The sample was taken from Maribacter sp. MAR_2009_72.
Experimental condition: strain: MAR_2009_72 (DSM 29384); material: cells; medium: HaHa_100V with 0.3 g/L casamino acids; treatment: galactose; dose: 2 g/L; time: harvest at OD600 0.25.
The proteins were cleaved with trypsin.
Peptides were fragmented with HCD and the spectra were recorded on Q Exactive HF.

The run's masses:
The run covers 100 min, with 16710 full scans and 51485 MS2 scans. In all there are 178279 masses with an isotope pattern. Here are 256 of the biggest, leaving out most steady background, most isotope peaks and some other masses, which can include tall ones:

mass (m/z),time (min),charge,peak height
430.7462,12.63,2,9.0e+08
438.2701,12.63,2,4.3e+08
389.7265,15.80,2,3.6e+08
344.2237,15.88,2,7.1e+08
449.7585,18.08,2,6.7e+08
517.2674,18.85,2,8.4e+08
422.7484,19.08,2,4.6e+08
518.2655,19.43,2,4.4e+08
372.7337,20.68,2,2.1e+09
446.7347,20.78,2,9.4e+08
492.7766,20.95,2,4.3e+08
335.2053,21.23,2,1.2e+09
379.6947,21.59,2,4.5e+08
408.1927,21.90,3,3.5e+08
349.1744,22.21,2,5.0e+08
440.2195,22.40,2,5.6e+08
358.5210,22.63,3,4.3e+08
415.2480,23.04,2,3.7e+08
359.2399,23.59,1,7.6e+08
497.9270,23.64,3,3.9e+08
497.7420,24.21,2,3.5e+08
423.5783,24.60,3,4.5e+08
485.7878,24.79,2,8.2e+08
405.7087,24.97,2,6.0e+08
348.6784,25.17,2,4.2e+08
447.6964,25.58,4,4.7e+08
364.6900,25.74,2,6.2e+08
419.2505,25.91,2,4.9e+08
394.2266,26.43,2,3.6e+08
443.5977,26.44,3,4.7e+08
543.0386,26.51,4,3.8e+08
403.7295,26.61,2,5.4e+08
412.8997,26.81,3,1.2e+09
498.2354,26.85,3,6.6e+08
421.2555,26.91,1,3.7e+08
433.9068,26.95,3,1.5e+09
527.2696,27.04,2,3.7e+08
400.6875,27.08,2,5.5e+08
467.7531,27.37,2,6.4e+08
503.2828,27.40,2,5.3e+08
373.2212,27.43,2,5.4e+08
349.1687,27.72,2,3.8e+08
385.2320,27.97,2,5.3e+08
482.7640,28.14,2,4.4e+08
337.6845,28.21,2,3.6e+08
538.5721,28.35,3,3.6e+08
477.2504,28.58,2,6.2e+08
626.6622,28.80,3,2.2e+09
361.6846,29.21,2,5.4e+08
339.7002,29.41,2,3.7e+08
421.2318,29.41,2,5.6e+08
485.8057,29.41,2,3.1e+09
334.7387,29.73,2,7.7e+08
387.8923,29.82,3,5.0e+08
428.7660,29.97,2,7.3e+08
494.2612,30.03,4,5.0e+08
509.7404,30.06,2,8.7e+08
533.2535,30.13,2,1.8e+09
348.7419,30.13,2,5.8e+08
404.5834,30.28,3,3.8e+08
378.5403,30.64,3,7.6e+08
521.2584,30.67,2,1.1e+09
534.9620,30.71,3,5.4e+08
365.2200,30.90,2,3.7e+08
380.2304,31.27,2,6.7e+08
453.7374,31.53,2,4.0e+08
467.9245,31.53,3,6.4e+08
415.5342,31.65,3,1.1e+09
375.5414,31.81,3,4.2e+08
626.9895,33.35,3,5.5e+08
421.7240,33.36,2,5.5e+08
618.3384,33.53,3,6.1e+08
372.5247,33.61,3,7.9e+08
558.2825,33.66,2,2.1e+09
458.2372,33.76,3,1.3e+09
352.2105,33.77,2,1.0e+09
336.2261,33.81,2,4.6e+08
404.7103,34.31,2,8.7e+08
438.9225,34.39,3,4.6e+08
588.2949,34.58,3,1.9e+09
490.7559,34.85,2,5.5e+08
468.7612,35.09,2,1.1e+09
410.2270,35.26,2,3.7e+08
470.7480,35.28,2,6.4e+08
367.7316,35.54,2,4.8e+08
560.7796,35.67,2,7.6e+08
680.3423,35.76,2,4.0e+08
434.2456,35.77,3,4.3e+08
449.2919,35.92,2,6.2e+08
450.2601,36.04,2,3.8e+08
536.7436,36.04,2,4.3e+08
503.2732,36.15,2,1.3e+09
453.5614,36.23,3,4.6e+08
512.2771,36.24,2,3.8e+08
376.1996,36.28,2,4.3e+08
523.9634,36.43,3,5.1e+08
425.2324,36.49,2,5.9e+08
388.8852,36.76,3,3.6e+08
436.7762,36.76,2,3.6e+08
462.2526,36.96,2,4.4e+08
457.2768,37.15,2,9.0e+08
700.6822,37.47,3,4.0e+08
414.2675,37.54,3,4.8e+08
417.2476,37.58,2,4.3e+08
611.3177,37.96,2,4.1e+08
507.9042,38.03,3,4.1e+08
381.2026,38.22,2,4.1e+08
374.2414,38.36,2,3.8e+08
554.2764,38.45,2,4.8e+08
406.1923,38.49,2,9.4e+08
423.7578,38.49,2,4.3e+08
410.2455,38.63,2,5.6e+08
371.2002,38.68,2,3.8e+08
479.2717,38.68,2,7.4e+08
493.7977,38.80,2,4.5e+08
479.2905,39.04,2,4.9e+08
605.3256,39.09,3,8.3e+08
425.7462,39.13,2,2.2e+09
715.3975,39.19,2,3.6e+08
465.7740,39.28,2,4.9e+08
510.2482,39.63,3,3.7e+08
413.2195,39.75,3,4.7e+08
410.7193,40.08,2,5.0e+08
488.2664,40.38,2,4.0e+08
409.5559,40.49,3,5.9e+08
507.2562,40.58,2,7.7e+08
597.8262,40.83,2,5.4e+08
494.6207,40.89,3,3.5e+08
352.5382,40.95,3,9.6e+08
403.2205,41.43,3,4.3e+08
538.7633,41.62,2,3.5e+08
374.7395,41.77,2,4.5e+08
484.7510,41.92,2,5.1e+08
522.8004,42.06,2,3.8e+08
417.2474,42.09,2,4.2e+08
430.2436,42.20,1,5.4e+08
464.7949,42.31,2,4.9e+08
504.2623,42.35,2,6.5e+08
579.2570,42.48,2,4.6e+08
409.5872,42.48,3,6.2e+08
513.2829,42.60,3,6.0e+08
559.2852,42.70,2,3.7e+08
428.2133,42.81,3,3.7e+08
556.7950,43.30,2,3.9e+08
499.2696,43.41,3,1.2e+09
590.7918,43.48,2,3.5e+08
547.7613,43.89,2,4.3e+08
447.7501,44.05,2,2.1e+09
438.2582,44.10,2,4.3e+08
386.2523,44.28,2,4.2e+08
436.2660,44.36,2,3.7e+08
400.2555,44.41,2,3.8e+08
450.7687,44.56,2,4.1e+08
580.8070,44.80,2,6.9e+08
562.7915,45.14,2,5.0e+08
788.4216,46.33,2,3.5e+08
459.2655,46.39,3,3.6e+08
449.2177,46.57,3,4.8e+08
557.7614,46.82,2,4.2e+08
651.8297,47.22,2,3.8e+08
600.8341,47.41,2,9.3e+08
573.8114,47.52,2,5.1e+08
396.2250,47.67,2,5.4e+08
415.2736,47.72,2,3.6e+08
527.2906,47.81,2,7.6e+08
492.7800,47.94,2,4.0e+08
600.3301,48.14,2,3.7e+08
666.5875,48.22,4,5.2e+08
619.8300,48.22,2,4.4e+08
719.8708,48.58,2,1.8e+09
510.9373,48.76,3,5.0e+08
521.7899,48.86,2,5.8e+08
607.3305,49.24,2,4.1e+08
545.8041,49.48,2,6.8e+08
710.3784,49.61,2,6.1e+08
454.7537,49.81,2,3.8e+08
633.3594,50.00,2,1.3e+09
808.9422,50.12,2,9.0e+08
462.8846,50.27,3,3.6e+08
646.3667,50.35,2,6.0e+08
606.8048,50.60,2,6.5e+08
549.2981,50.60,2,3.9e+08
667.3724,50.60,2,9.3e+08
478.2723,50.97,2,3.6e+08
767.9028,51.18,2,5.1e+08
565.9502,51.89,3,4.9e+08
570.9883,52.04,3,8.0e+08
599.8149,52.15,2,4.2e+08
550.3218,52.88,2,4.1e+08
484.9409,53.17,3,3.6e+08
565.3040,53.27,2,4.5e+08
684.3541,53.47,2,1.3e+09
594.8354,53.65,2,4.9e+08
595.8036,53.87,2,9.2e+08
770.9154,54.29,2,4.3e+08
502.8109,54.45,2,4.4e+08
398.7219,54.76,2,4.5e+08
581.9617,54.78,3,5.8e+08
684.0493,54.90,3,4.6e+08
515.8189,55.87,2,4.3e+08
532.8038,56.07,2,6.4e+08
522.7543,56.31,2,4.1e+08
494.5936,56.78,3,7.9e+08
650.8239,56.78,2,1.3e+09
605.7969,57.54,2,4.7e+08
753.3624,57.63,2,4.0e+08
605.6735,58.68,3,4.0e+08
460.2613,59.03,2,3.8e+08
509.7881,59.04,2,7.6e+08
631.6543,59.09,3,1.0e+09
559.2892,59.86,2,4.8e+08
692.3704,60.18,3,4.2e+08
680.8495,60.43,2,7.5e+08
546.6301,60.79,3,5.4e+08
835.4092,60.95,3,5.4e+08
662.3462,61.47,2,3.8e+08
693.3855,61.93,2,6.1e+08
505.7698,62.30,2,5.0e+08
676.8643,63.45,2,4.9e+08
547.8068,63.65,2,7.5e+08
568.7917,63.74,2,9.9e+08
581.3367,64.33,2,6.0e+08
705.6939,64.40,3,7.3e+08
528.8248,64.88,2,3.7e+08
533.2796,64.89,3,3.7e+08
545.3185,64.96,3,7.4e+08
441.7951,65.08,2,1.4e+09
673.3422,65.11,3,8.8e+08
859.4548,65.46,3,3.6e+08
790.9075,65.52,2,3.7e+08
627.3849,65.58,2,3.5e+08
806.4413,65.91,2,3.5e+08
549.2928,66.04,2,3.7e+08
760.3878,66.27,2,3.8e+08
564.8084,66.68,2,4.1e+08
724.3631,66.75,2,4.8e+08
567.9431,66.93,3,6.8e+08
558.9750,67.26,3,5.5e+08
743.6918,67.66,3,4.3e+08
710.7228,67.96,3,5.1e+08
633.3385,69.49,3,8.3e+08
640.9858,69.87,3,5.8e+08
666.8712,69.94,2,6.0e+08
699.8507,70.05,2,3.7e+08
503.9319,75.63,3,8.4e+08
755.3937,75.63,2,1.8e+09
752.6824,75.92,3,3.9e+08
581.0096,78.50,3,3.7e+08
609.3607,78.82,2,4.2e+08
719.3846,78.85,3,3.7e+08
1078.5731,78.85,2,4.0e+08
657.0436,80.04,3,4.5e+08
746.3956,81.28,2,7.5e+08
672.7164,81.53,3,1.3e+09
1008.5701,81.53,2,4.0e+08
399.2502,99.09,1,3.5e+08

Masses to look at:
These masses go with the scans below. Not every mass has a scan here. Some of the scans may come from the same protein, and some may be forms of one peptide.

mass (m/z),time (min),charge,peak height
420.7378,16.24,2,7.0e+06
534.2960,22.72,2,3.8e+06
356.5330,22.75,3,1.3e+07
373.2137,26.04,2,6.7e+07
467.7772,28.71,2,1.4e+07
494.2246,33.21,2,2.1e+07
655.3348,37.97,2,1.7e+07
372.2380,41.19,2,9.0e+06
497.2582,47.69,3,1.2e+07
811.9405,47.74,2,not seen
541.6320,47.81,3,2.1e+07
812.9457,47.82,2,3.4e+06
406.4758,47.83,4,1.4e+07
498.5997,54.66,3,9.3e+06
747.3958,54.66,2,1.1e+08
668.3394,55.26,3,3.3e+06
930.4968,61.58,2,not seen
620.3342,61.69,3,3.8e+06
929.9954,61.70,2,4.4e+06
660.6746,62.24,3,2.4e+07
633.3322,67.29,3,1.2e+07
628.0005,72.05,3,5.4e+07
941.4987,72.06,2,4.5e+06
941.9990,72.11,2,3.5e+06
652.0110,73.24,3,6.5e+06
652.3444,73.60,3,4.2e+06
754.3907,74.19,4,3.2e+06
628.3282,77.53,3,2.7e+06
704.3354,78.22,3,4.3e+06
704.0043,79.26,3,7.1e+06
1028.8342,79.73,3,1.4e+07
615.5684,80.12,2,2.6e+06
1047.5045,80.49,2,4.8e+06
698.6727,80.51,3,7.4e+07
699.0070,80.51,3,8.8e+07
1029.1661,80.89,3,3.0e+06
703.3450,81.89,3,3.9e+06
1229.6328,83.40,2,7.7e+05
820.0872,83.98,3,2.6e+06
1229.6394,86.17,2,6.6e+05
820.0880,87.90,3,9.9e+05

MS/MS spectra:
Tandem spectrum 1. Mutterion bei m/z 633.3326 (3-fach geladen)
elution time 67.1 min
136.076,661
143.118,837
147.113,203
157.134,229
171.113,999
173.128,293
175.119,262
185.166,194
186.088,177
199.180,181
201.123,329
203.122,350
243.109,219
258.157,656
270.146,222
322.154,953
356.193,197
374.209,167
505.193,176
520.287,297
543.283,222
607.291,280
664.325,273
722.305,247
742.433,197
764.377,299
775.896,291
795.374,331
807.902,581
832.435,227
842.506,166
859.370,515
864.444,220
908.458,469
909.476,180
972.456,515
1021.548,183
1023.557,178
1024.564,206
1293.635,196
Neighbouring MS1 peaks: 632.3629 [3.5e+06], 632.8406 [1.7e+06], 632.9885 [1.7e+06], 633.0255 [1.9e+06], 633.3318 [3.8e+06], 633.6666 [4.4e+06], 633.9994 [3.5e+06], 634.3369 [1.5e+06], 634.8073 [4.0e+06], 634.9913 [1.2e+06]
Top hit: VAISSLNQIIHDAVDM(+15.99)R
Match confidence: secure, 99%
Identified fragments:
175.119,y1
322.154,y2
607.291,y5
722.305,y6
859.370,y7
972.456,y8
543.283,y9++
664.325,y11++
764.377,y13++
807.902,y14++
864.444,y15++
171.113,b2
258.157,y2-CH4SO
795.374,y7-CH4SO
908.458,y8-CH4SO
1021.548,y9-CH4SO
775.896,y14-CH4SO++
143.118,a2
173.128,internal-IS-CO
201.123,internal-IS
243.109,internal-NQ
356.193,internal-LNQ

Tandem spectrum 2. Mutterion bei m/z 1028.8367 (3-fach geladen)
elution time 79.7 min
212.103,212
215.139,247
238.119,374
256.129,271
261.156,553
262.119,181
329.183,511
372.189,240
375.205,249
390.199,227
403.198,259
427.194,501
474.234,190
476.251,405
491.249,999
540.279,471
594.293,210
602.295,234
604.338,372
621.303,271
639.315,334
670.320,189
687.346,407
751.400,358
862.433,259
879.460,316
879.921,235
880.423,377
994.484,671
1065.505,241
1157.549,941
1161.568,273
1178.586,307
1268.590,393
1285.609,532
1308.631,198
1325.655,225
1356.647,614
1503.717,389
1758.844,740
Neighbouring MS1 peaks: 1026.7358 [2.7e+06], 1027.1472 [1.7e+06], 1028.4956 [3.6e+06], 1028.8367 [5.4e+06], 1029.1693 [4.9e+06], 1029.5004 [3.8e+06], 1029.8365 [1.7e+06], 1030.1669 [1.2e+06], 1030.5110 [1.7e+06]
Top hit: TLNFYPNSQIFPSAFAQYDQFLTENK isolated at M+1
Match confidence: secure, 99%
Identified fragments:
261.156,y2
390.199,y3
491.249,y4
751.400,y6
879.460,y7
994.484,y8
1157.549,y9
1285.609,y10
1356.647,y11
1503.717,y12
1758.844,y15
879.921,y15++
215.139,b2
329.183,b3
476.251,b4
639.315,b5
1065.505,b9
1178.586,b10
1325.655,b11
372.189,y3-H2O
862.433,y7-NH3
1268.590,y10-NH3
621.303,b5-H2O
1161.568,b10-NH3
1308.631,b11-NH3
212.103,internal-PN
238.119,internal-PSA-H2O
256.129,internal-PSA
262.119,internal-NF
375.205,internal-LNF
403.198,internal-FPSA
427.194,internal-PNSQ
474.234,internal-PSAFA
540.279,internal-PNSQI
602.295,internal-PSAFAQ
687.346,internal-PNSQIF
880.423,y15++ iso1

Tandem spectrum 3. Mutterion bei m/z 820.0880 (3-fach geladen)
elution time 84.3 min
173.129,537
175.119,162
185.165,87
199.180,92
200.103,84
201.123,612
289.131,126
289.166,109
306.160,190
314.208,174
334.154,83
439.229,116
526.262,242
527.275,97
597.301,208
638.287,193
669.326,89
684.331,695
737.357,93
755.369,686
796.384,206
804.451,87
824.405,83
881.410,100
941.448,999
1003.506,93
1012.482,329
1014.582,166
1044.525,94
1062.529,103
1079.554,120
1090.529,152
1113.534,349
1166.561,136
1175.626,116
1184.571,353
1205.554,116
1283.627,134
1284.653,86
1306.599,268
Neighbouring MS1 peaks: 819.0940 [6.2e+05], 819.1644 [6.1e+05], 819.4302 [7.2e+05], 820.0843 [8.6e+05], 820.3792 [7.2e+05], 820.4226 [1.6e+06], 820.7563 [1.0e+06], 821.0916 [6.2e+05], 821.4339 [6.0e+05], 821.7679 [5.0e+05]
Top hit: SILSSGLSTSELVATAWASASTYR
Match confidence: secure, 99%
Identified fragments:
175.119,y1
439.229,y3
526.262,y4
597.301,y5
684.331,y6
755.369,y7
941.448,y8
1012.482,y9
1113.534,y10
1184.571,y11
1283.627,y12
201.123,b2
314.208,b3
1062.529,b11
1175.626,b12
334.154,y6-NH3++
737.357,y7-H2O
1166.561,y11-H2O
1044.525,b11-H2O
173.129,a2

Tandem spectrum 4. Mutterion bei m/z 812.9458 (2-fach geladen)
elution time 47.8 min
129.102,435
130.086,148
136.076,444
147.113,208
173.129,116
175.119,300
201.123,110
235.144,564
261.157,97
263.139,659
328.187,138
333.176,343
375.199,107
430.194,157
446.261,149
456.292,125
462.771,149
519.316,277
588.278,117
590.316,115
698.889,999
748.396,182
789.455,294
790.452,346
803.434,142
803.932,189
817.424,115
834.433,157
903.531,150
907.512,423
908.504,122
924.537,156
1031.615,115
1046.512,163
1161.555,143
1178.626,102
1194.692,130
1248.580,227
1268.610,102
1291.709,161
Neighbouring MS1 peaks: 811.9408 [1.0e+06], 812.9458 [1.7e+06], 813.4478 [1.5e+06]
Top hit: KGEDYKLPVFIGEK isolated at M+2
Match confidence: probable, 85%
Identified fragments:
147.113,y1
333.176,y3
446.261,y4
789.455,y7
430.194,b4
834.433,b7
129.102,y1-H2O
130.086,y1-NH3
1291.709,y11-NH3
803.434,precursor-NH3++
136.076,immonium Y
790.452,y7 iso1
803.932,precursor-NH3++ iso1

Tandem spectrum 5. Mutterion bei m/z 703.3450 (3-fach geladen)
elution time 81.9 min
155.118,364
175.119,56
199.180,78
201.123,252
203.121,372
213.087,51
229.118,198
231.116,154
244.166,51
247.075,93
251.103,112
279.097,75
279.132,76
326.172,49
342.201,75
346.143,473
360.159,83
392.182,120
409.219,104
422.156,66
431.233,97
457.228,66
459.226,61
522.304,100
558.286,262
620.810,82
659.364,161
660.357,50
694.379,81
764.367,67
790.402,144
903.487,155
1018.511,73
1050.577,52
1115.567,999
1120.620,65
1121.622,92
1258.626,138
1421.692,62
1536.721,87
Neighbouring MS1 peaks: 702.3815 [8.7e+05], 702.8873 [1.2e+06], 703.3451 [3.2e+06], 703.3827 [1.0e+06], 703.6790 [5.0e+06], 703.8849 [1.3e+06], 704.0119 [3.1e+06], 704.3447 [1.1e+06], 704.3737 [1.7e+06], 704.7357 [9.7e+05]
Top hit: VMDIIDYE(+14.02)PDIMHIFSR
Match confidence: probable, 90%
Identified fragments:
175.119,y1
409.219,y3
522.304,y4
659.364,y5
790.402,y6
903.487,y7
1018.511,y8
1115.567,y9
558.286,y9++
1258.626,y10
1421.692,y11
1536.721,y12
231.116,b2
346.143,b3
459.226,b4
620.810,y10-H2O++
203.121,a2
431.233,a4
201.123,internal-DI-CO
213.087,internal-PD
229.118,internal-DI
247.075,internal-MD
251.103,internal-DY-CO
279.097,internal-DY
326.172,internal-PDI
342.201,internal-DII
360.159,internal-MDI
392.182,internal-IDY
422.156,internal-DYE(+14.02)
457.228,internal-DIID

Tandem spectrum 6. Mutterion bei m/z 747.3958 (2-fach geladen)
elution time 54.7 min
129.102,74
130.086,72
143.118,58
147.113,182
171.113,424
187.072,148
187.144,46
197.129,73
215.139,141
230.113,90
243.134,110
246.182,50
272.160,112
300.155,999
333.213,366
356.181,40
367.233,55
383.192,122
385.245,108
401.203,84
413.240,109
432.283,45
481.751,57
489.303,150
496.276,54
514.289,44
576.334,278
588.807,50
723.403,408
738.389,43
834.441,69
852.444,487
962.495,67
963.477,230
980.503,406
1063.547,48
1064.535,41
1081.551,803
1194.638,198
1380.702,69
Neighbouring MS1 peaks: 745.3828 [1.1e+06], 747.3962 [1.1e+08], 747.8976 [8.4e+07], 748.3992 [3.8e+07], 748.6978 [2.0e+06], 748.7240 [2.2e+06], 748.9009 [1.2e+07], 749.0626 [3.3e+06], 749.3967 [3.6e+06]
Top hit: LGELTQEFSGVSVK
Match confidence: secure, 99%
Identified fragments:
147.113,y1
246.182,y2
333.213,y3
432.283,y4
489.303,y5
576.334,y6
723.403,y7
852.444,y8
980.503,y9
1081.551,y10
1194.638,y11
1380.702,y13
171.113,b2
300.155,b3
413.240,b4
514.289,b5
129.102,y1-H2O
130.086,y1-NH3
834.441,y8-H2O
962.495,y9-H2O
963.477,y9-NH3
481.751,y9-H2O++
1063.547,y10-H2O
1064.535,y10-NH3
496.276,b5-H2O
143.118,a2
272.160,a3
385.245,a4
738.389,precursor-H2O++
187.072,internal-GE
187.144,internal-LT-CO
197.129,internal-LT-H2O
215.139,internal-LT
230.113,internal-TQ
243.134,internal-EL
401.203,internal-GELT

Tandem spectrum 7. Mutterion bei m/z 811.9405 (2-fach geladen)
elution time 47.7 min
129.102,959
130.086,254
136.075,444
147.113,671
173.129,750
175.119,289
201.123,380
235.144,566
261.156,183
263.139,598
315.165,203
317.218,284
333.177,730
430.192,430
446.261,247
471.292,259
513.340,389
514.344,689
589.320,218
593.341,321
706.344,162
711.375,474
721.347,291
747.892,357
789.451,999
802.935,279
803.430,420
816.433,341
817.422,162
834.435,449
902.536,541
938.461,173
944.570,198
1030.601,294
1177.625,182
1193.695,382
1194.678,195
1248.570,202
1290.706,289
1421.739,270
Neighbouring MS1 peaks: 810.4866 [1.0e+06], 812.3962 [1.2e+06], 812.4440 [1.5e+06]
Top hit: KGEDYKLPVFIGEK
Match confidence: secure, 99%
Identified fragments:
147.113,y1
333.177,y3
446.261,y4
789.451,y7
902.536,y8
1193.695,y10
747.892,y13++
315.165,b3
430.192,b4
721.347,b6
834.435,b7
1177.625,b10
589.320,b10++
1290.706,b11
129.102,y1-H2O
130.086,y1-NH3
816.433,b7-H2O
802.935,precursor-H2O++
803.430,precursor-NH3++
136.075,immonium Y

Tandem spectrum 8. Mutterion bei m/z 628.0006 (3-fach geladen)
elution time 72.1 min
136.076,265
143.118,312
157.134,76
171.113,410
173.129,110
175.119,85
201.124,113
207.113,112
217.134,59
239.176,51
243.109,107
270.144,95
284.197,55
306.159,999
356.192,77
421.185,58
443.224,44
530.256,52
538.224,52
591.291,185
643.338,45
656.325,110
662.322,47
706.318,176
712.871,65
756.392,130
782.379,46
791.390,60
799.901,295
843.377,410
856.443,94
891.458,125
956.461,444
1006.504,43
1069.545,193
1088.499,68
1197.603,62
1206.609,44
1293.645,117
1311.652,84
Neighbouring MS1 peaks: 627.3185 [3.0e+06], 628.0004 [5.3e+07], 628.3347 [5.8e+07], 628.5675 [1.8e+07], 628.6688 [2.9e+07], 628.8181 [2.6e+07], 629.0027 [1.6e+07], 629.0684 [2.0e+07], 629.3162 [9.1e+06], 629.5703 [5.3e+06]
Relative to scan 1, the neutral mass is about 16.00 Da lighter. The peaks in common include scan 1's b2 and y1. Shifted by that mass: scan 1's y2 to 306.159, y5 to 591.291, y6 to 706.318, y7 to 843.377, y8 to 956.461.
Top hit: VAISSLNQIIHDAVDMR
Match confidence: secure, 99%
Identified fragments:
175.119,y1
306.159,y2
421.185,y3
591.291,y5
706.318,y6
843.377,y7
956.461,y8
1069.545,y9
1197.603,y10
1311.652,y11
656.325,y11++
712.871,y12++
756.392,y13++
799.901,y14++
856.443,y15++
171.113,b2
284.197,b3
1293.645,y11-H2O
791.390,y14-NH3++
143.118,a2
173.129,internal-IS-CO
201.124,internal-IS
243.109,internal-NQ
356.192,internal-LNQ
443.224,internal-SLNQ

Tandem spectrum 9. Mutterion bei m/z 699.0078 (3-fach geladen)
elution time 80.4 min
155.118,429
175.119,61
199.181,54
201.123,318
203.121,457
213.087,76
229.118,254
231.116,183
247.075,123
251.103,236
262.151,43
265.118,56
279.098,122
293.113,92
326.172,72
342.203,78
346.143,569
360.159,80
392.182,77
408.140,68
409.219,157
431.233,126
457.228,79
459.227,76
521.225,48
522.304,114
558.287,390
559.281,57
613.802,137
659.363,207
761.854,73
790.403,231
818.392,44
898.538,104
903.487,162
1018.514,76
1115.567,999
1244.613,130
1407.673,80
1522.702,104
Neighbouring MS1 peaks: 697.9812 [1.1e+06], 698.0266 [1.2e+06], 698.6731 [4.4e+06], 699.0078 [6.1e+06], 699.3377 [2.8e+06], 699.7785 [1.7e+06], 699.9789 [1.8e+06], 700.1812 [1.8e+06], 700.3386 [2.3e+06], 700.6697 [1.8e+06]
Top hit: VMDIIDYEPDIMHIFSR isolated at M+1
Match confidence: secure, 99%
Identified fragments:
175.119,y1
262.151,y2
409.219,y3
522.304,y4
659.363,y5
790.403,y6
903.487,y7
1018.514,y8
1115.567,y9
558.287,y9++
1244.613,y10
1407.673,y11
1522.702,y12
761.854,y12++
818.392,y13++
231.116,b2
346.143,b3
459.227,b4
613.802,y10-H2O++
203.121,a2
431.233,a4
201.123,internal-DI-CO
213.087,internal-PD
229.118,internal-DI
247.075,internal-MD
251.103,internal-DY-CO
265.118,internal-YE-CO
279.098,internal-DY
293.113,internal-YE
326.172,internal-PDI
342.203,internal-DII
360.159,internal-MDI
392.182,internal-IDY
408.140,internal-DYE
457.228,internal-DIID
521.225,internal-IDYE

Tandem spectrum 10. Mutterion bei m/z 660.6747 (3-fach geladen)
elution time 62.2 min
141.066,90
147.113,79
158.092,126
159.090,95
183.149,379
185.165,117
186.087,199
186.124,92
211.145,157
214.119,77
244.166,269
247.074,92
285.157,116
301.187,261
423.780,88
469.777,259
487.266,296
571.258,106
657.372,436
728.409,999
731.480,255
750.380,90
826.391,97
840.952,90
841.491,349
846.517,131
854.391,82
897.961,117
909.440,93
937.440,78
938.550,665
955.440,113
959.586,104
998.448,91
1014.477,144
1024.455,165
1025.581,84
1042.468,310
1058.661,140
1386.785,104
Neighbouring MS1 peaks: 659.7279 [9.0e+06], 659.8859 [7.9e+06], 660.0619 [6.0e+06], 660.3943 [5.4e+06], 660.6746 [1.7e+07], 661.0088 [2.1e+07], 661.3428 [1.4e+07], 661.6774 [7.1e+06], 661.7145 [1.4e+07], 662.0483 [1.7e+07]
Top hit: ANDNRPWTSPIAGIWGPK
Match confidence: secure, 99%
Identified fragments:
147.113,y1
244.166,y2
301.187,y3
487.266,y4
657.372,y6
728.409,y7
841.491,y8
938.550,y9
469.777,y9++
1025.581,y10
897.961,y16++
186.087,b2
571.258,b5
854.391,b7
955.440,b8
1042.468,b9
1024.455,b9-H2O
158.092,a2
826.391,a7
1014.477,a9
183.149,internal-PI-CO
211.145,internal-PI
159.090,immonium W

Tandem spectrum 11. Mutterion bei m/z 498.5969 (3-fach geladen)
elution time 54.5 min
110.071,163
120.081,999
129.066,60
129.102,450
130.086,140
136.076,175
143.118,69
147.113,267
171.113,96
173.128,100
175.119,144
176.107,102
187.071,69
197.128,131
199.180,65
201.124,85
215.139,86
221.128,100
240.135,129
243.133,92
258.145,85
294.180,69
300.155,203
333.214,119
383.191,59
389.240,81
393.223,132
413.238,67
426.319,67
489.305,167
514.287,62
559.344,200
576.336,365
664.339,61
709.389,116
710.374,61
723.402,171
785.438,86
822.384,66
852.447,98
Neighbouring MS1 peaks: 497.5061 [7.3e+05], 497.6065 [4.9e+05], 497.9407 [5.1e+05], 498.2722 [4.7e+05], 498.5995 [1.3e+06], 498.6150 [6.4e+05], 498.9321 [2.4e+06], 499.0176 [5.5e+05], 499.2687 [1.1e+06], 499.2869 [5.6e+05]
Same neutral mass as scan 6, at another charge and at about the same time. Recurring here: scan 6's b4, b5, y1, y3, y5, y6, y7 and y8.
Top hit: LGELTQEFSGVSVK
Match confidence: probable, 90%
Identified fragments:
147.113,y1
333.214,y3
489.305,y5
576.336,y6
723.402,y7
852.447,y8
171.113,b2
300.155,b3
413.238,b4
514.287,b5
129.102,y1-H2O
130.086,y1-NH3
143.118,a2
187.071,internal-GE
197.128,internal-LT-H2O
215.139,internal-LT
243.133,internal-EL
120.081,immonium F

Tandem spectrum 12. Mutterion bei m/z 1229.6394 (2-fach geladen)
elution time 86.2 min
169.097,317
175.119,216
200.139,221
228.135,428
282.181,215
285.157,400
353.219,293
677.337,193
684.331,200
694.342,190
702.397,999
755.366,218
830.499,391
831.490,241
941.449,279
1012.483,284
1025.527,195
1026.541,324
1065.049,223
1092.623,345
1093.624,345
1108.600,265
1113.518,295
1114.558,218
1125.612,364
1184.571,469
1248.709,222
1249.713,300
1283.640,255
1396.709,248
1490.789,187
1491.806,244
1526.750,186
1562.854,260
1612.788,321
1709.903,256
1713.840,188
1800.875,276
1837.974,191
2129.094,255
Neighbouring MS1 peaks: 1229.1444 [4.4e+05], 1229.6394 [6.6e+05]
The same neutral mass as scan 3, in a different charge state, but 2 min later. Shared peaks include that scan's y1, y6, y7, y8, y9, y10, y11 and y12.
Top hit: SILSSGLSTSELVATAWASASTYR
Match confidence: probable, 90%
Identified fragments:
175.119,y1
684.331,y6
755.366,y7
941.449,y8
1012.483,y9
1113.518,y10
1184.571,y11
1283.640,y12
1396.709,y13
1612.788,y15
1713.840,y16
1800.875,y17

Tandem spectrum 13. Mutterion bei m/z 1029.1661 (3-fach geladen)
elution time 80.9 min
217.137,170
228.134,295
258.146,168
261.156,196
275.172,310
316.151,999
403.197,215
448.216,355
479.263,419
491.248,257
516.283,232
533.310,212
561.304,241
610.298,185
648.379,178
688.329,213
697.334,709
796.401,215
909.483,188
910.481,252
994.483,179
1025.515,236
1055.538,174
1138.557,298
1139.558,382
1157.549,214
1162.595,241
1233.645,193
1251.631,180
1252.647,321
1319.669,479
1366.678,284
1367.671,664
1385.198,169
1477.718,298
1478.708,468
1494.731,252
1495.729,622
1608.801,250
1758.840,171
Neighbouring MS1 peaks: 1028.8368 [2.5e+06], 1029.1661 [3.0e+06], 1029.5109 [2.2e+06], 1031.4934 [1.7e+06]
Top hit: TLNFYPNSQIFPSAFAQYDQFLTENK isolated at M+2
Match confidence: uncertain, 50%
Identified fragments:
261.156,y2
491.248,y4
994.483,y8
1157.549,y9
1758.840,y15

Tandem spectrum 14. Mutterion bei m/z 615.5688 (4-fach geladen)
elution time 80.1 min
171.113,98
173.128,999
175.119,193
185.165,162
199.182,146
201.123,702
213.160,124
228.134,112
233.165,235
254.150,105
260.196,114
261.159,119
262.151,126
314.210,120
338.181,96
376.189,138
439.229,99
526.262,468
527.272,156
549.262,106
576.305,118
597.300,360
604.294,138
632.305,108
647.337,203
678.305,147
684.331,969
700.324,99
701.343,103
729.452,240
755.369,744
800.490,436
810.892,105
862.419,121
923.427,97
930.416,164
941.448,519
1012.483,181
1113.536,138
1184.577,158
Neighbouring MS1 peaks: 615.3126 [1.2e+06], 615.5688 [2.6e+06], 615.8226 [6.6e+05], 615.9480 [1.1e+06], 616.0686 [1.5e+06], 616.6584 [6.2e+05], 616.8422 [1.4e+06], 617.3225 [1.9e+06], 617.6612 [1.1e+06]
Top hit: SILSSGLSTSELVATAWASASTYR isolated at M+1
Match confidence: secure, 99%
Identified fragments:
175.119,y1
338.181,y2
439.229,y3
526.262,y4
597.300,y5
684.331,y6
755.369,y7
941.448,y8
1012.483,y9
1113.536,y10
1184.577,y11
201.123,b2
314.210,b3
173.128,a2
171.113,internal-GL
185.165,internal-LV-CO
213.160,internal-LV

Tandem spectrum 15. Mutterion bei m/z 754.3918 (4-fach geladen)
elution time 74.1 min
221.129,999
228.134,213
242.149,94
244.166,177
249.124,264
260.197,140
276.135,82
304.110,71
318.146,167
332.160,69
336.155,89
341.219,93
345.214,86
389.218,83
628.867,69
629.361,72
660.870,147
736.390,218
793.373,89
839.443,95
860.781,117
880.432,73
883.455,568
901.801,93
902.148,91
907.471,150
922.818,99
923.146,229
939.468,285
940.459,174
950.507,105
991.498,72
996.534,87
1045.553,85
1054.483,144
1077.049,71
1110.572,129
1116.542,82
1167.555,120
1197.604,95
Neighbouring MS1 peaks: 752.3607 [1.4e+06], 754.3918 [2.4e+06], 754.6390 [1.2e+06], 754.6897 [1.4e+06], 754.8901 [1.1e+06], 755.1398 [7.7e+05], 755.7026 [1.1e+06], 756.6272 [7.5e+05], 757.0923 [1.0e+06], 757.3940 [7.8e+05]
Top hit: unidentified

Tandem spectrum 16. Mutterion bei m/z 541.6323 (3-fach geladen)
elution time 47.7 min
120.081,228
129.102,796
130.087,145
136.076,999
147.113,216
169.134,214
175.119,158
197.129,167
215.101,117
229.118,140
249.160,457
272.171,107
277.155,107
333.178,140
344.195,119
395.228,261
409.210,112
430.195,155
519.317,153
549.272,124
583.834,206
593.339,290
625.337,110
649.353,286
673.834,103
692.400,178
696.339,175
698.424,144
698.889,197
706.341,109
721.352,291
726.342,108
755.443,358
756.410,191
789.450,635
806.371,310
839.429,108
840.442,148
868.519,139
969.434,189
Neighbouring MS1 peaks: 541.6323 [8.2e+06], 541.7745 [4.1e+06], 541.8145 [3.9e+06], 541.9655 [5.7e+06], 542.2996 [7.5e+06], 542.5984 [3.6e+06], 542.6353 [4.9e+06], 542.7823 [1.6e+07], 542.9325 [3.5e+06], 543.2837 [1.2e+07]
Same neutral mass as scan 7, in a different charge state and at about the same time. The peaks in common include scan 7's b4, b6, y1, y3 and y7.
Top hit: KGEDYKLPVFIGEK
Match confidence: secure, 99%
Identified fragments:
147.113,y1
333.178,y3
692.400,y6
789.450,y7
395.228,y7++
430.195,b4
721.352,b6
129.102,y1-H2O
130.087,y1-NH3
409.210,b7-NH3++
344.195,internal-PVF
120.081,immonium F
136.076,immonium Y

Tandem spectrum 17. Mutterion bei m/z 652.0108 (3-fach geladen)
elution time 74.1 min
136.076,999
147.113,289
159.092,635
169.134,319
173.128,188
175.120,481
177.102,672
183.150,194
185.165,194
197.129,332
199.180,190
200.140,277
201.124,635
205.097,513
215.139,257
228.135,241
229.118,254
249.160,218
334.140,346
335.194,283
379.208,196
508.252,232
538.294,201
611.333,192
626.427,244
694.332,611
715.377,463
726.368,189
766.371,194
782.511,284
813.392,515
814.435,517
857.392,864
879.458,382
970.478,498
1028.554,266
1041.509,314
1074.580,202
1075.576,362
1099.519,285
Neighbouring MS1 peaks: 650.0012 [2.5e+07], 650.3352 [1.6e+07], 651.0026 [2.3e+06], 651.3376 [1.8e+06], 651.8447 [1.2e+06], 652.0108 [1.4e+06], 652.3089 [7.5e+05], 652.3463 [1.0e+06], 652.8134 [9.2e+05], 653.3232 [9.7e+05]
Top hit: NLKPDFVVDISDYITSK
Match confidence: secure, 99%
Identified fragments:
147.113,y1
335.194,y3
611.333,y5
726.368,y6
813.392,y7
1041.509,y9
228.135,b2
715.377,b6
814.435,b7
1028.554,b9
159.092,y3-H2O++
200.140,a2
136.076,immonium Y
Probably co-isolated: GFELYWEGFR [z=2] - y1 175.120, b2 205.097, b3 334.140, y3 379.208, y4 508.252, y5 694.332, y6 857.392, y7 970.478, y8 1099.519

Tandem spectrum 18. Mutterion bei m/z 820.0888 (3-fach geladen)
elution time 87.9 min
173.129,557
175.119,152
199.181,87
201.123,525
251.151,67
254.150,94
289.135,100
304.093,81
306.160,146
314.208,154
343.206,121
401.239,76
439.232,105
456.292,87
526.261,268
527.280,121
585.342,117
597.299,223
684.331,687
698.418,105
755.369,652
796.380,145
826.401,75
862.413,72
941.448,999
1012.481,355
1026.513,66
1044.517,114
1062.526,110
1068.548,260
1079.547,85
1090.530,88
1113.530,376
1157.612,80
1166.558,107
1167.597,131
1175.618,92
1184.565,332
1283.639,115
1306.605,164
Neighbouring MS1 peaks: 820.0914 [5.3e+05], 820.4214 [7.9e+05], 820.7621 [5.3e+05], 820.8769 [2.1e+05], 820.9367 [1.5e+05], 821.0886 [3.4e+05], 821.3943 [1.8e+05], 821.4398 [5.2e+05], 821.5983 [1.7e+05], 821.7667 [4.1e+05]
Same precursor as scan 3, but 4 min later. Recurring here: that scan's y5, y6, y7, y8, y9, y10, y11 and y12.
Top hit: SILSSGLSTSELVATAWASASTYR
Match confidence: secure, 99%
Identified fragments:
175.119,y1
439.232,y3
526.261,y4
597.299,y5
684.331,y6
755.369,y7
941.448,y8
1012.481,y9
1113.530,y10
1184.565,y11
1283.639,y12
201.123,b2
314.208,b3
401.239,b4
1062.526,b11
1175.618,b12
1166.558,y11-H2O
527.280,b6-H2O
1044.517,b11-H2O
1157.612,b12-H2O
173.129,a2

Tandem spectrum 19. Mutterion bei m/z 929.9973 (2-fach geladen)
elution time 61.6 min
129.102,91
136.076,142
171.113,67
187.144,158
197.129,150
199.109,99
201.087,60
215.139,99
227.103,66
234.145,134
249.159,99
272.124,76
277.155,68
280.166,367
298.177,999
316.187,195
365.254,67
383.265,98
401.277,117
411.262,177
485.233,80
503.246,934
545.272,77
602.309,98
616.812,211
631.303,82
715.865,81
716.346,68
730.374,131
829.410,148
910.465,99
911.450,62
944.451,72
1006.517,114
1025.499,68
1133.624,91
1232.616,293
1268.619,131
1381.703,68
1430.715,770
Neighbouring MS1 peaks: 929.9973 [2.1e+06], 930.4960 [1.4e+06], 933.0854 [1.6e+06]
Top hit: LTTIPTPESGFLVPGDSK
Match confidence: probable, 90%
Identified fragments:
234.145,y2
503.246,y5
602.309,y6
1006.517,y10
1232.616,y12
616.812,y12++
1430.715,y14
715.865,y14++
215.139,b2
316.187,b3
129.102,y1-H2O
485.233,y5-H2O
197.129,b2-H2O
298.177,b3-H2O
411.262,b4-H2O
187.144,a2
171.113,internal-PT-CO
199.109,internal-PT
227.103,internal-PE

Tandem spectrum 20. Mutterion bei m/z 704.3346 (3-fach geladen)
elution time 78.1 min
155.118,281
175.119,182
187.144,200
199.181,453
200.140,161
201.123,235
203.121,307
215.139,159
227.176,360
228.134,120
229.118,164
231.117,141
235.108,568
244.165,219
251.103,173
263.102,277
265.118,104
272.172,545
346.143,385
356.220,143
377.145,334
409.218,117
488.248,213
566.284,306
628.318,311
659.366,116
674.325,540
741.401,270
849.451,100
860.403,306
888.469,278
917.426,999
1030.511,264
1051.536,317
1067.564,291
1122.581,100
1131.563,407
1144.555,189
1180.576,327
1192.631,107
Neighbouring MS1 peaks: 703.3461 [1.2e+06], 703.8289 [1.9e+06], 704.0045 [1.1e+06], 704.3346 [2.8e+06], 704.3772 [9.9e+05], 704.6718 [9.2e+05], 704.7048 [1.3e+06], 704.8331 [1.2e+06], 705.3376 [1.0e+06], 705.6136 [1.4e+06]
Top hit: VMDIIDYEPDIM(+15.99)HIFSR isolated at M+1
Match confidence: favoured, 80%
Identified fragments:
175.119,y1
409.218,y3
659.366,y5
1131.563,y9
566.284,y9++
231.117,b2
346.143,b3
1067.564,y9-CH4SO
203.121,a2

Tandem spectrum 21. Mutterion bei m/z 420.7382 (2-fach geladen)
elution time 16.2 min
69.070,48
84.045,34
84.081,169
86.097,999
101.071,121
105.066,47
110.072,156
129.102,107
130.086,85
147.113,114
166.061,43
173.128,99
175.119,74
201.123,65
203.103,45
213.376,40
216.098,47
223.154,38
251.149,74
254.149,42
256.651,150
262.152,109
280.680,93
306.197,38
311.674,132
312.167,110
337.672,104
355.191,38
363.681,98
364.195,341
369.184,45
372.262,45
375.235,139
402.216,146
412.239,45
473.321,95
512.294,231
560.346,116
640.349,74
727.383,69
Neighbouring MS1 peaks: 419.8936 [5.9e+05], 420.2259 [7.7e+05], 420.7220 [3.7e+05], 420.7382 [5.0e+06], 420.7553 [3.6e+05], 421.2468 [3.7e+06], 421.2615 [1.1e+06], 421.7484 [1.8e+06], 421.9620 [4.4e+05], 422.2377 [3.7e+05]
Top hit: ISQHLSR
Match confidence: secure, 99%
Identified fragments:
175.119,y1
262.152,y2
375.235,y3
512.294,y4
256.651,y4++
640.349,y5
727.383,y6
364.195,y6++
201.123,b2
311.674,y5-H2O++
312.167,y5-NH3++
355.191,y6-H2O++
173.128,a2
216.098,internal-SQ
223.154,internal-HL-CO
251.149,internal-HL
84.045,immonium Q-NH3
86.097,immonium L/I
101.071,immonium Q
110.072,immonium H

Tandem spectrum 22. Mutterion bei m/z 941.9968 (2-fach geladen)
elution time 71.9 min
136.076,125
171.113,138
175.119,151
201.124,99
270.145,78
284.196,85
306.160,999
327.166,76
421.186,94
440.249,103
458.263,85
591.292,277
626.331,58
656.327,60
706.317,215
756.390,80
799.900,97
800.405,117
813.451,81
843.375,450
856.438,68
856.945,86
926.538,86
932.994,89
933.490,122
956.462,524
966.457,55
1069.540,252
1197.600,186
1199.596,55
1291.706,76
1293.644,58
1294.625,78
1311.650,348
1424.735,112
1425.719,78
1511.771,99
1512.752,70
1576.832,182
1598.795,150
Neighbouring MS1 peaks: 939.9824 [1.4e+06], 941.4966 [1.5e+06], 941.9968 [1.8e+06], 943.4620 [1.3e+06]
Top hit: VAISSLNQIIHDAVDMR isolated at M+1
Match confidence: secure, 99%
Identified fragments:
175.119,y1
306.160,y2
421.186,y3
591.292,y5
706.317,y6
843.375,y7
956.462,y8
1069.540,y9
1197.600,y10
1311.650,y11
656.327,y11++
1424.735,y12
1511.771,y13
756.390,y13++
1598.795,y14
799.900,y14++
856.438,y15++
171.113,b2
284.196,b3
458.263,b5
813.451,b8
926.538,b9
1291.706,b12
1576.832,b15
1293.644,y11-H2O
1294.625,y11-NH3
440.249,b5-H2O
932.994,precursor-NH3++
201.124,internal-IS
800.405,y14++ iso1
856.945,y15++ iso1
933.490,precursor-NH3++ iso1

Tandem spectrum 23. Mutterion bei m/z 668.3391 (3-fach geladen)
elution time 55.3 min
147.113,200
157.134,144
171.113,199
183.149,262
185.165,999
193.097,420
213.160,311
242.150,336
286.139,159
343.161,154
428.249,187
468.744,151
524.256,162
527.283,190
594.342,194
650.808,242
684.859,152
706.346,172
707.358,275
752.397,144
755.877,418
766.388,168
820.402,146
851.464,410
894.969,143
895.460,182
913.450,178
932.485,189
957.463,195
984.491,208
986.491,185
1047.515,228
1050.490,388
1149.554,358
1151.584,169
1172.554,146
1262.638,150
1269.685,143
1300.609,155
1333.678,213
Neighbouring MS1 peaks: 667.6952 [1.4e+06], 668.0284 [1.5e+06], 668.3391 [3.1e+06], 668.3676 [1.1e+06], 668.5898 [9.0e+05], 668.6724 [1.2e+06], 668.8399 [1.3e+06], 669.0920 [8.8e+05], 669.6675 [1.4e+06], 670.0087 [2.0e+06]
Top hit: TSEGFIALQVHSISDE(+14.02)QK
Match confidence: outside chance, 30%
Also possible: TSEGFIALQVHSISD(+14.02)EQK, outside chance, 5%
Identified fragments under the best match:
147.113,y1
820.402,y7
957.463,y8
684.859,y12++
706.346,b7

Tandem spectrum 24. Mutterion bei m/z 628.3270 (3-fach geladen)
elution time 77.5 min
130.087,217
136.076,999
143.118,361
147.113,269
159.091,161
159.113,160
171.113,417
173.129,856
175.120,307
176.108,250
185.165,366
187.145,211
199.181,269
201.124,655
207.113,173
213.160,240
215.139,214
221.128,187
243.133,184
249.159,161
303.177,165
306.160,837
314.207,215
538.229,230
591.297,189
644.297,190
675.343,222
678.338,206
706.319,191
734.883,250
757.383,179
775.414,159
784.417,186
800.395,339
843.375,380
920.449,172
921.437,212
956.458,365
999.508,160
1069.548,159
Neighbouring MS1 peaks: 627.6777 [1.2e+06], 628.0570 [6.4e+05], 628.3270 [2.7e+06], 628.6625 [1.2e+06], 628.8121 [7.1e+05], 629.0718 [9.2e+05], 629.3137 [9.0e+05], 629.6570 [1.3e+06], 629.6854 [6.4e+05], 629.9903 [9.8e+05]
Compared with scan 8, this peptide measures about 0.98 Da heavier. The peaks in common include scan 8's b2, y1, y2, y5, y6, y7, y8 and y9. Shifted by that mass, divided by the ion's charge: scan 8's y14++ to 800.395.
Top hit: VAISSLN(+0.98)QIIHDAVDMR
Match confidence: favoured, 70%
Also possible: VAISSLNQ(+0.98)IIHDAVDMR, outside chance, 25%
Identified fragments under the best match:
175.120,y1
306.160,y2
591.297,y5
706.319,y6
843.375,y7
956.458,y8
1069.548,y9
800.395,y14++
171.113,b2
143.118,a2

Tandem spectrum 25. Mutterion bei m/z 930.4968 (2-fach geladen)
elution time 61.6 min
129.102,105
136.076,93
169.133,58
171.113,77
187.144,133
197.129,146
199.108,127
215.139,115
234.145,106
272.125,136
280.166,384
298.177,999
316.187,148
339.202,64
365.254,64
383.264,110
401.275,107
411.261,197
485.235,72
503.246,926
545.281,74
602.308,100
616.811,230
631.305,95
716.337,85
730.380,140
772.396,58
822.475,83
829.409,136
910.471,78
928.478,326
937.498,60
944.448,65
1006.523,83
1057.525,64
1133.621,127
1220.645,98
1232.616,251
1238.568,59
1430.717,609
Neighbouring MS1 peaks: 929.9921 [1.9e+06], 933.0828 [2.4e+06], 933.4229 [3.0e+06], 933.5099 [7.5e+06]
Top hit: LTTIPTPESGFLVPGDSK isolated at M+1
Match confidence: probable, 90%
Identified fragments:
234.145,y2
503.246,y5
602.308,y6
1006.523,y10
1232.616,y12
616.811,y12++
1430.717,y14
215.139,b2
316.187,b3
129.102,y1-H2O
485.235,y5-H2O
197.129,b2-H2O
298.177,b3-H2O
411.261,b4-H2O
187.144,a2
171.113,internal-PT-CO
199.108,internal-PT
631.305,internal-PESGFL

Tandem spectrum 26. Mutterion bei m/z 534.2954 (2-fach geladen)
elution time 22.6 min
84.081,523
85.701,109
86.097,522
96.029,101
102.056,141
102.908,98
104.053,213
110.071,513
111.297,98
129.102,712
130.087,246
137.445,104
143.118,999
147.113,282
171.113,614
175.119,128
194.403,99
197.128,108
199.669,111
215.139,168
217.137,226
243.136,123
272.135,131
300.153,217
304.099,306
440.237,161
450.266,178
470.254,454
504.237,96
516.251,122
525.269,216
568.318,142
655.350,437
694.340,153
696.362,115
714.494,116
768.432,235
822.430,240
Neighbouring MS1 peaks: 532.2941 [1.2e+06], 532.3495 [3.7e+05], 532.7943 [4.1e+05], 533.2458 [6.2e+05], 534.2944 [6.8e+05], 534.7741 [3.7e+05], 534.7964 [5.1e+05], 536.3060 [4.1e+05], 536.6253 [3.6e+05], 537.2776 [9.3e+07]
Top hit: GIEISANHVK
Match confidence: probable, 90%
Protein: Thioesterase (CJ263_00435, A0A223VAY6, Maribacter cobaltidurans)
Identified fragments:
147.113,y1
568.318,y5
655.350,y6
768.432,y7
171.113,b2
300.153,b3
129.102,y1-H2O
130.087,y1-NH3
440.237,y8-H2O++
143.118,a2
84.081,immonium K-NH3
86.097,immonium L/I
102.056,immonium E
110.071,immonium H

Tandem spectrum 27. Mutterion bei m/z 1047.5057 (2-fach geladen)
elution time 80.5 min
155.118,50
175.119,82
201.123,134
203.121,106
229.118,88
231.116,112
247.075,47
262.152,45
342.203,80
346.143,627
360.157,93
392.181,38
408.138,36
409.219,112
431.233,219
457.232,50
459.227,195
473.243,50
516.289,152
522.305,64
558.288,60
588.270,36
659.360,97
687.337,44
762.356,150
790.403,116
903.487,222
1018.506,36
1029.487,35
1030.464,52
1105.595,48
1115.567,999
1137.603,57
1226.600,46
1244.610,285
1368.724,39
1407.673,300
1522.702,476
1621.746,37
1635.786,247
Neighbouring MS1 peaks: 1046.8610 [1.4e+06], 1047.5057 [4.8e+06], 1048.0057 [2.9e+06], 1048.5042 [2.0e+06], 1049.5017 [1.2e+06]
Compared with scan 5, the neutral mass is about 14.02 Da lighter. The peaks in common include scan 5's y3, y4, y5, y6, y7, y8, y9 and y9++. Shifted by that mass: that scan's y10 to 1244.610, y11 to 1407.673, y12 to 1522.702.
Top hit: VMDIIDYEPDIMHIFSR
Match confidence: secure, 99%
Identified fragments:
175.119,y1
262.152,y2
409.219,y3
522.305,y4
659.360,y5
790.403,y6
903.487,y7
1018.506,y8
1115.567,y9
558.288,y9++
1244.610,y10
1407.673,y11
1522.702,y12
1635.786,y13
231.116,b2
346.143,b3
459.227,b4
687.337,b6
1226.600,y10-H2O
203.121,a2
431.233,a4
201.123,internal-DI-CO
229.118,internal-DI
247.075,internal-MD
342.203,internal-DII
360.157,internal-MDI
392.181,internal-IDY
408.138,internal-DYE
457.232,internal-DIID
473.243,internal-MDII

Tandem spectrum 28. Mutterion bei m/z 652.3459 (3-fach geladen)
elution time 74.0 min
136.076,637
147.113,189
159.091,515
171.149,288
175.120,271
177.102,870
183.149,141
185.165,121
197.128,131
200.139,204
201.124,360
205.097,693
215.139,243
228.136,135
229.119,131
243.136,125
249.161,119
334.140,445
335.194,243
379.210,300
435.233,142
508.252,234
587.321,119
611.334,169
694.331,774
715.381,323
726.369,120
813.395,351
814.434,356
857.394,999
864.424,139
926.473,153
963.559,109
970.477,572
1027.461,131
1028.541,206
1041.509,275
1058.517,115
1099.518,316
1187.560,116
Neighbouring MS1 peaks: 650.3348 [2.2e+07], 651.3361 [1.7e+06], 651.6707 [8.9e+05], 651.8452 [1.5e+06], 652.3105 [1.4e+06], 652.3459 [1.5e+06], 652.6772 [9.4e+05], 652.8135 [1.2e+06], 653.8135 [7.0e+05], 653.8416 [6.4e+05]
Top hit: NLKPDFVVDISDYITSK isolated at M+1
Match confidence: secure, 99%
Identified fragments:
147.113,y1
335.194,y3
611.334,y5
726.369,y6
813.395,y7
926.473,y8
1041.509,y9
228.136,b2
715.381,b6
814.434,b7
1028.541,b9
200.139,a2
136.076,immonium Y

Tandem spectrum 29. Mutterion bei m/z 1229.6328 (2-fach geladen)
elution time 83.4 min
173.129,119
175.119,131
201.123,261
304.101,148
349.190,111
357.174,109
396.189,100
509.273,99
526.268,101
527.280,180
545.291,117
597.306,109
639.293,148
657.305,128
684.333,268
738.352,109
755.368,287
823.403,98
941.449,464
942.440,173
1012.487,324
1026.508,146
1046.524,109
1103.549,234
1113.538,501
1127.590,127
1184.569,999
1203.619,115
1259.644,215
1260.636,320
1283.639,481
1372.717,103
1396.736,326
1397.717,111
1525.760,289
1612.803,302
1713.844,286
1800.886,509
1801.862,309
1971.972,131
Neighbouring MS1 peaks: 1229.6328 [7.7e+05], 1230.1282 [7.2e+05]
Same neutral mass as scan 18, in a different charge state, but 4 min earlier. The peaks in common include that scan's y5, y6, y7, y8, y9, y10, y11 and y12.
Top hit: SILSSGLSTSELVATAWASASTYR
Match confidence: secure, 99%
Identified fragments:
175.119,y1
526.268,y4
597.306,y5
684.333,y6
755.368,y7
941.449,y8
1012.487,y9
1113.538,y10
1184.569,y11
1283.639,y12
1396.736,y13
1525.760,y14
1612.803,y15
1713.844,y16
1800.886,y17
201.123,b2
545.291,b6
738.352,y7-NH3
527.280,b6-H2O
173.129,a2

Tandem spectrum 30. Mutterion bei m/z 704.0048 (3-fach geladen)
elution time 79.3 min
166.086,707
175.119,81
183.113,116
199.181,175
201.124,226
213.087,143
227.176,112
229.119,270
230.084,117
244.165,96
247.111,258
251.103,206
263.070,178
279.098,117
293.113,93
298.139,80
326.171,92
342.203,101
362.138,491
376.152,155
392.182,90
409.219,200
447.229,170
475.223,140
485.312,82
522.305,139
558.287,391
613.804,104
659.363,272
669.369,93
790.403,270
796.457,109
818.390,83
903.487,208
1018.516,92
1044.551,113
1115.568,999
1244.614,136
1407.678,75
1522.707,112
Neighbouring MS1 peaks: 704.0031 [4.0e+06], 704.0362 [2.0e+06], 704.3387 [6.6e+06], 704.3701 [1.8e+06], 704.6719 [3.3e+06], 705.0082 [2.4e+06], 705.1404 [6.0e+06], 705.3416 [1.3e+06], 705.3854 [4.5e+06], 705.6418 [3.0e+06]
Compared with scan 27, the neutral mass is about 16.00 Da heavier. The peaks in common include that scan's y6, y7, y8, y9, y9++, y10, y11 and y12. Shifted by that mass: scan 27's b2 to 247.111, b3 to 362.138, b4 to 475.223.
Top hit: VM(+15.99)DIIDYEPDIMHIFSR
Match confidence: secure, 99%
Identified fragments:
175.119,y1
409.219,y3
522.305,y4
659.363,y5
790.403,y6
903.487,y7
1018.516,y8
1115.568,y9
558.287,y9++
1244.614,y10
1407.678,y11
1522.707,y12
818.390,y13++
247.111,b2
362.138,b3
475.223,b4
613.804,y10-H2O++
183.113,b2-CH4SO
298.139,b3-CH4SO
447.229,a4
199.181,internal-II-CO
201.124,internal-DI-CO
213.087,internal-PD
227.176,internal-II
229.119,internal-DI
251.103,internal-DY-CO
263.070,internal-M(+15.99)D
279.098,internal-DY
293.113,internal-YE
326.171,internal-PDI
342.203,internal-DII
376.152,internal-M(+15.99)DI
392.182,internal-IDY

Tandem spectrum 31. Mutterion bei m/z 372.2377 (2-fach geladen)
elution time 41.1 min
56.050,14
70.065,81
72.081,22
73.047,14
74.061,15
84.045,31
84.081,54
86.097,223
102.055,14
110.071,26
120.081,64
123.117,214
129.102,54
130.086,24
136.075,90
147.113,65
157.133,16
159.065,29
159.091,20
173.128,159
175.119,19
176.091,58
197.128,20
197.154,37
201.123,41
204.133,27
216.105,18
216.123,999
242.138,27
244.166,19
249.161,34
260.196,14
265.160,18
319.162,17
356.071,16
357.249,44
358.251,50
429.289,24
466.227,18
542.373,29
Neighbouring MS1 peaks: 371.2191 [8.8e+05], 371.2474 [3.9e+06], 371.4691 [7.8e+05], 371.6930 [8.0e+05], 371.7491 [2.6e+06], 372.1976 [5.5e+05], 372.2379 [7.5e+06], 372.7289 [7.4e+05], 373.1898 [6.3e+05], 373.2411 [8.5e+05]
Top hit: TTIALPK
Match confidence: probable, 95%
Protein: Thioesterase (CJ263_00435, A0A223VAY6, Maribacter cobaltidurans)
Identified fragments:
147.113,y1
244.166,y2
357.249,y3
129.102,y1-H2O
130.086,y1-NH3
74.061,a1
70.065,immonium P
84.081,immonium K-NH3
86.097,immonium L/I

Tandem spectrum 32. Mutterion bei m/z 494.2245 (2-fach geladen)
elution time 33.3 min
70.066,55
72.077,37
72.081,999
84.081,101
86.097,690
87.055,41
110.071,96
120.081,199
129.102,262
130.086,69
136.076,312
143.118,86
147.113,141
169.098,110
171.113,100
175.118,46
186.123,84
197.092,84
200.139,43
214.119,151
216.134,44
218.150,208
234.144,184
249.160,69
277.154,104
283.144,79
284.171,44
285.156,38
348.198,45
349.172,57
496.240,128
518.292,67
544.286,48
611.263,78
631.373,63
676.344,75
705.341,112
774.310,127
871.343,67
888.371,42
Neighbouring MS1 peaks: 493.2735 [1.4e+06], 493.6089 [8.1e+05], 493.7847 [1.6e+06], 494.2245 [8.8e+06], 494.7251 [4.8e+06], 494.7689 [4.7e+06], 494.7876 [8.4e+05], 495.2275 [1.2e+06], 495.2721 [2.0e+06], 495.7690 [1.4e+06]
Top hit: no confident match

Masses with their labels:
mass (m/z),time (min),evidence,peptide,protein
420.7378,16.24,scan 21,ISQHLSR,-
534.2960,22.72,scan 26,GIEISANHVK,Thioesterase (A0A223VAY6)
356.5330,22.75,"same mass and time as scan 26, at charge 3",GIEISANHVK,Thioesterase (A0A223VAY6)
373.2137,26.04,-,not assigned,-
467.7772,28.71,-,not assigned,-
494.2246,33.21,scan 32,not assigned,-
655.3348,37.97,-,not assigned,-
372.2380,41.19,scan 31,TTIALPK,Thioesterase (A0A223VAY6)
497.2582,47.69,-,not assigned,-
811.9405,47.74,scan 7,KGEDYKLPVFIGEK,-
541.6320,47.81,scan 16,KGEDYKLPVFIGEK,-
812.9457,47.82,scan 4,KGEDYKLPVFIGEK isolated at M+2,-
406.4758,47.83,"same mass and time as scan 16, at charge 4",KGEDYKLPVFIGEK,-
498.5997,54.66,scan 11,LGELTQEFSGVSVK,-
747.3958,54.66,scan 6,LGELTQEFSGVSVK,-
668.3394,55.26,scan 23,TSEGFIALQVHSISDE(+14.02)QK (only a guess),-
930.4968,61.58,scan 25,LTTIPTPESGFLVPGDSK isolated at M+1,-
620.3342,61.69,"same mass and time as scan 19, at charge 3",LTTIPTPESGFLVPGDSK,-
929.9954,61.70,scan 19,LTTIPTPESGFLVPGDSK,-
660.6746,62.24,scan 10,ANDNRPWTSPIAGIWGPK,-
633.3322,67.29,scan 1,VAISSLNQIIHDAVDM(+15.99)R,-
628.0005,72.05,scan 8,VAISSLNQIIHDAVDMR,-
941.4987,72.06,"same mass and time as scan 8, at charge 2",VAISSLNQIIHDAVDMR,-
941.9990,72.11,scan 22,VAISSLNQIIHDAVDMR isolated at M+1,-
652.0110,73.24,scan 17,NLKPDFVVDISDYITSK,-
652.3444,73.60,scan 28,NLKPDFVVDISDYITSK isolated at M+1,-
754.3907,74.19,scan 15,not assigned,-
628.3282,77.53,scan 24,VAISSLN(+0.98)QIIHDAVDMR (site uncertain),-
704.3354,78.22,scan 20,VMDIIDYEPDIM(+15.99)HIFSR isolated at M+1 (uncertain),-
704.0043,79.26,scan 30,VM(+15.99)DIIDYEPDIMHIFSR,-
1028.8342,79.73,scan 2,TLNFYPNSQIFPSAFAQYDQFLTENK isolated at M+1,-
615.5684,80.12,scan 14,SILSSGLSTSELVATAWASASTYR isolated at M+1,-
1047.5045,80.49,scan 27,VMDIIDYEPDIMHIFSR,-
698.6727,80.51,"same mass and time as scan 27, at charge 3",VMDIIDYEPDIMHIFSR,-
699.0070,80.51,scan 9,VMDIIDYEPDIMHIFSR isolated at M+1,-
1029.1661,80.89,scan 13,TLNFYPNSQIFPSAFAQYDQFLTENK isolated at M+2 (uncertain),-
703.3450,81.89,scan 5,VMDIIDYE(+14.02)PDIMHIFSR,-
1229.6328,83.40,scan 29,SILSSGLSTSELVATAWASASTYR,-
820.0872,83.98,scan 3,SILSSGLSTSELVATAWASASTYR,-
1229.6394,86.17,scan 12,SILSSGLSTSELVATAWASASTYR,-
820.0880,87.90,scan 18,SILSSGLSTSELVATAWASASTYR,-

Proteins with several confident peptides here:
- Scans 26 and 31: 2 peptides of Thioesterase (CJ263_00435, A0A223VAY6, Maribacter cobaltidurans). These scans cover residues 83-92 and 133-139 of its 140 residues.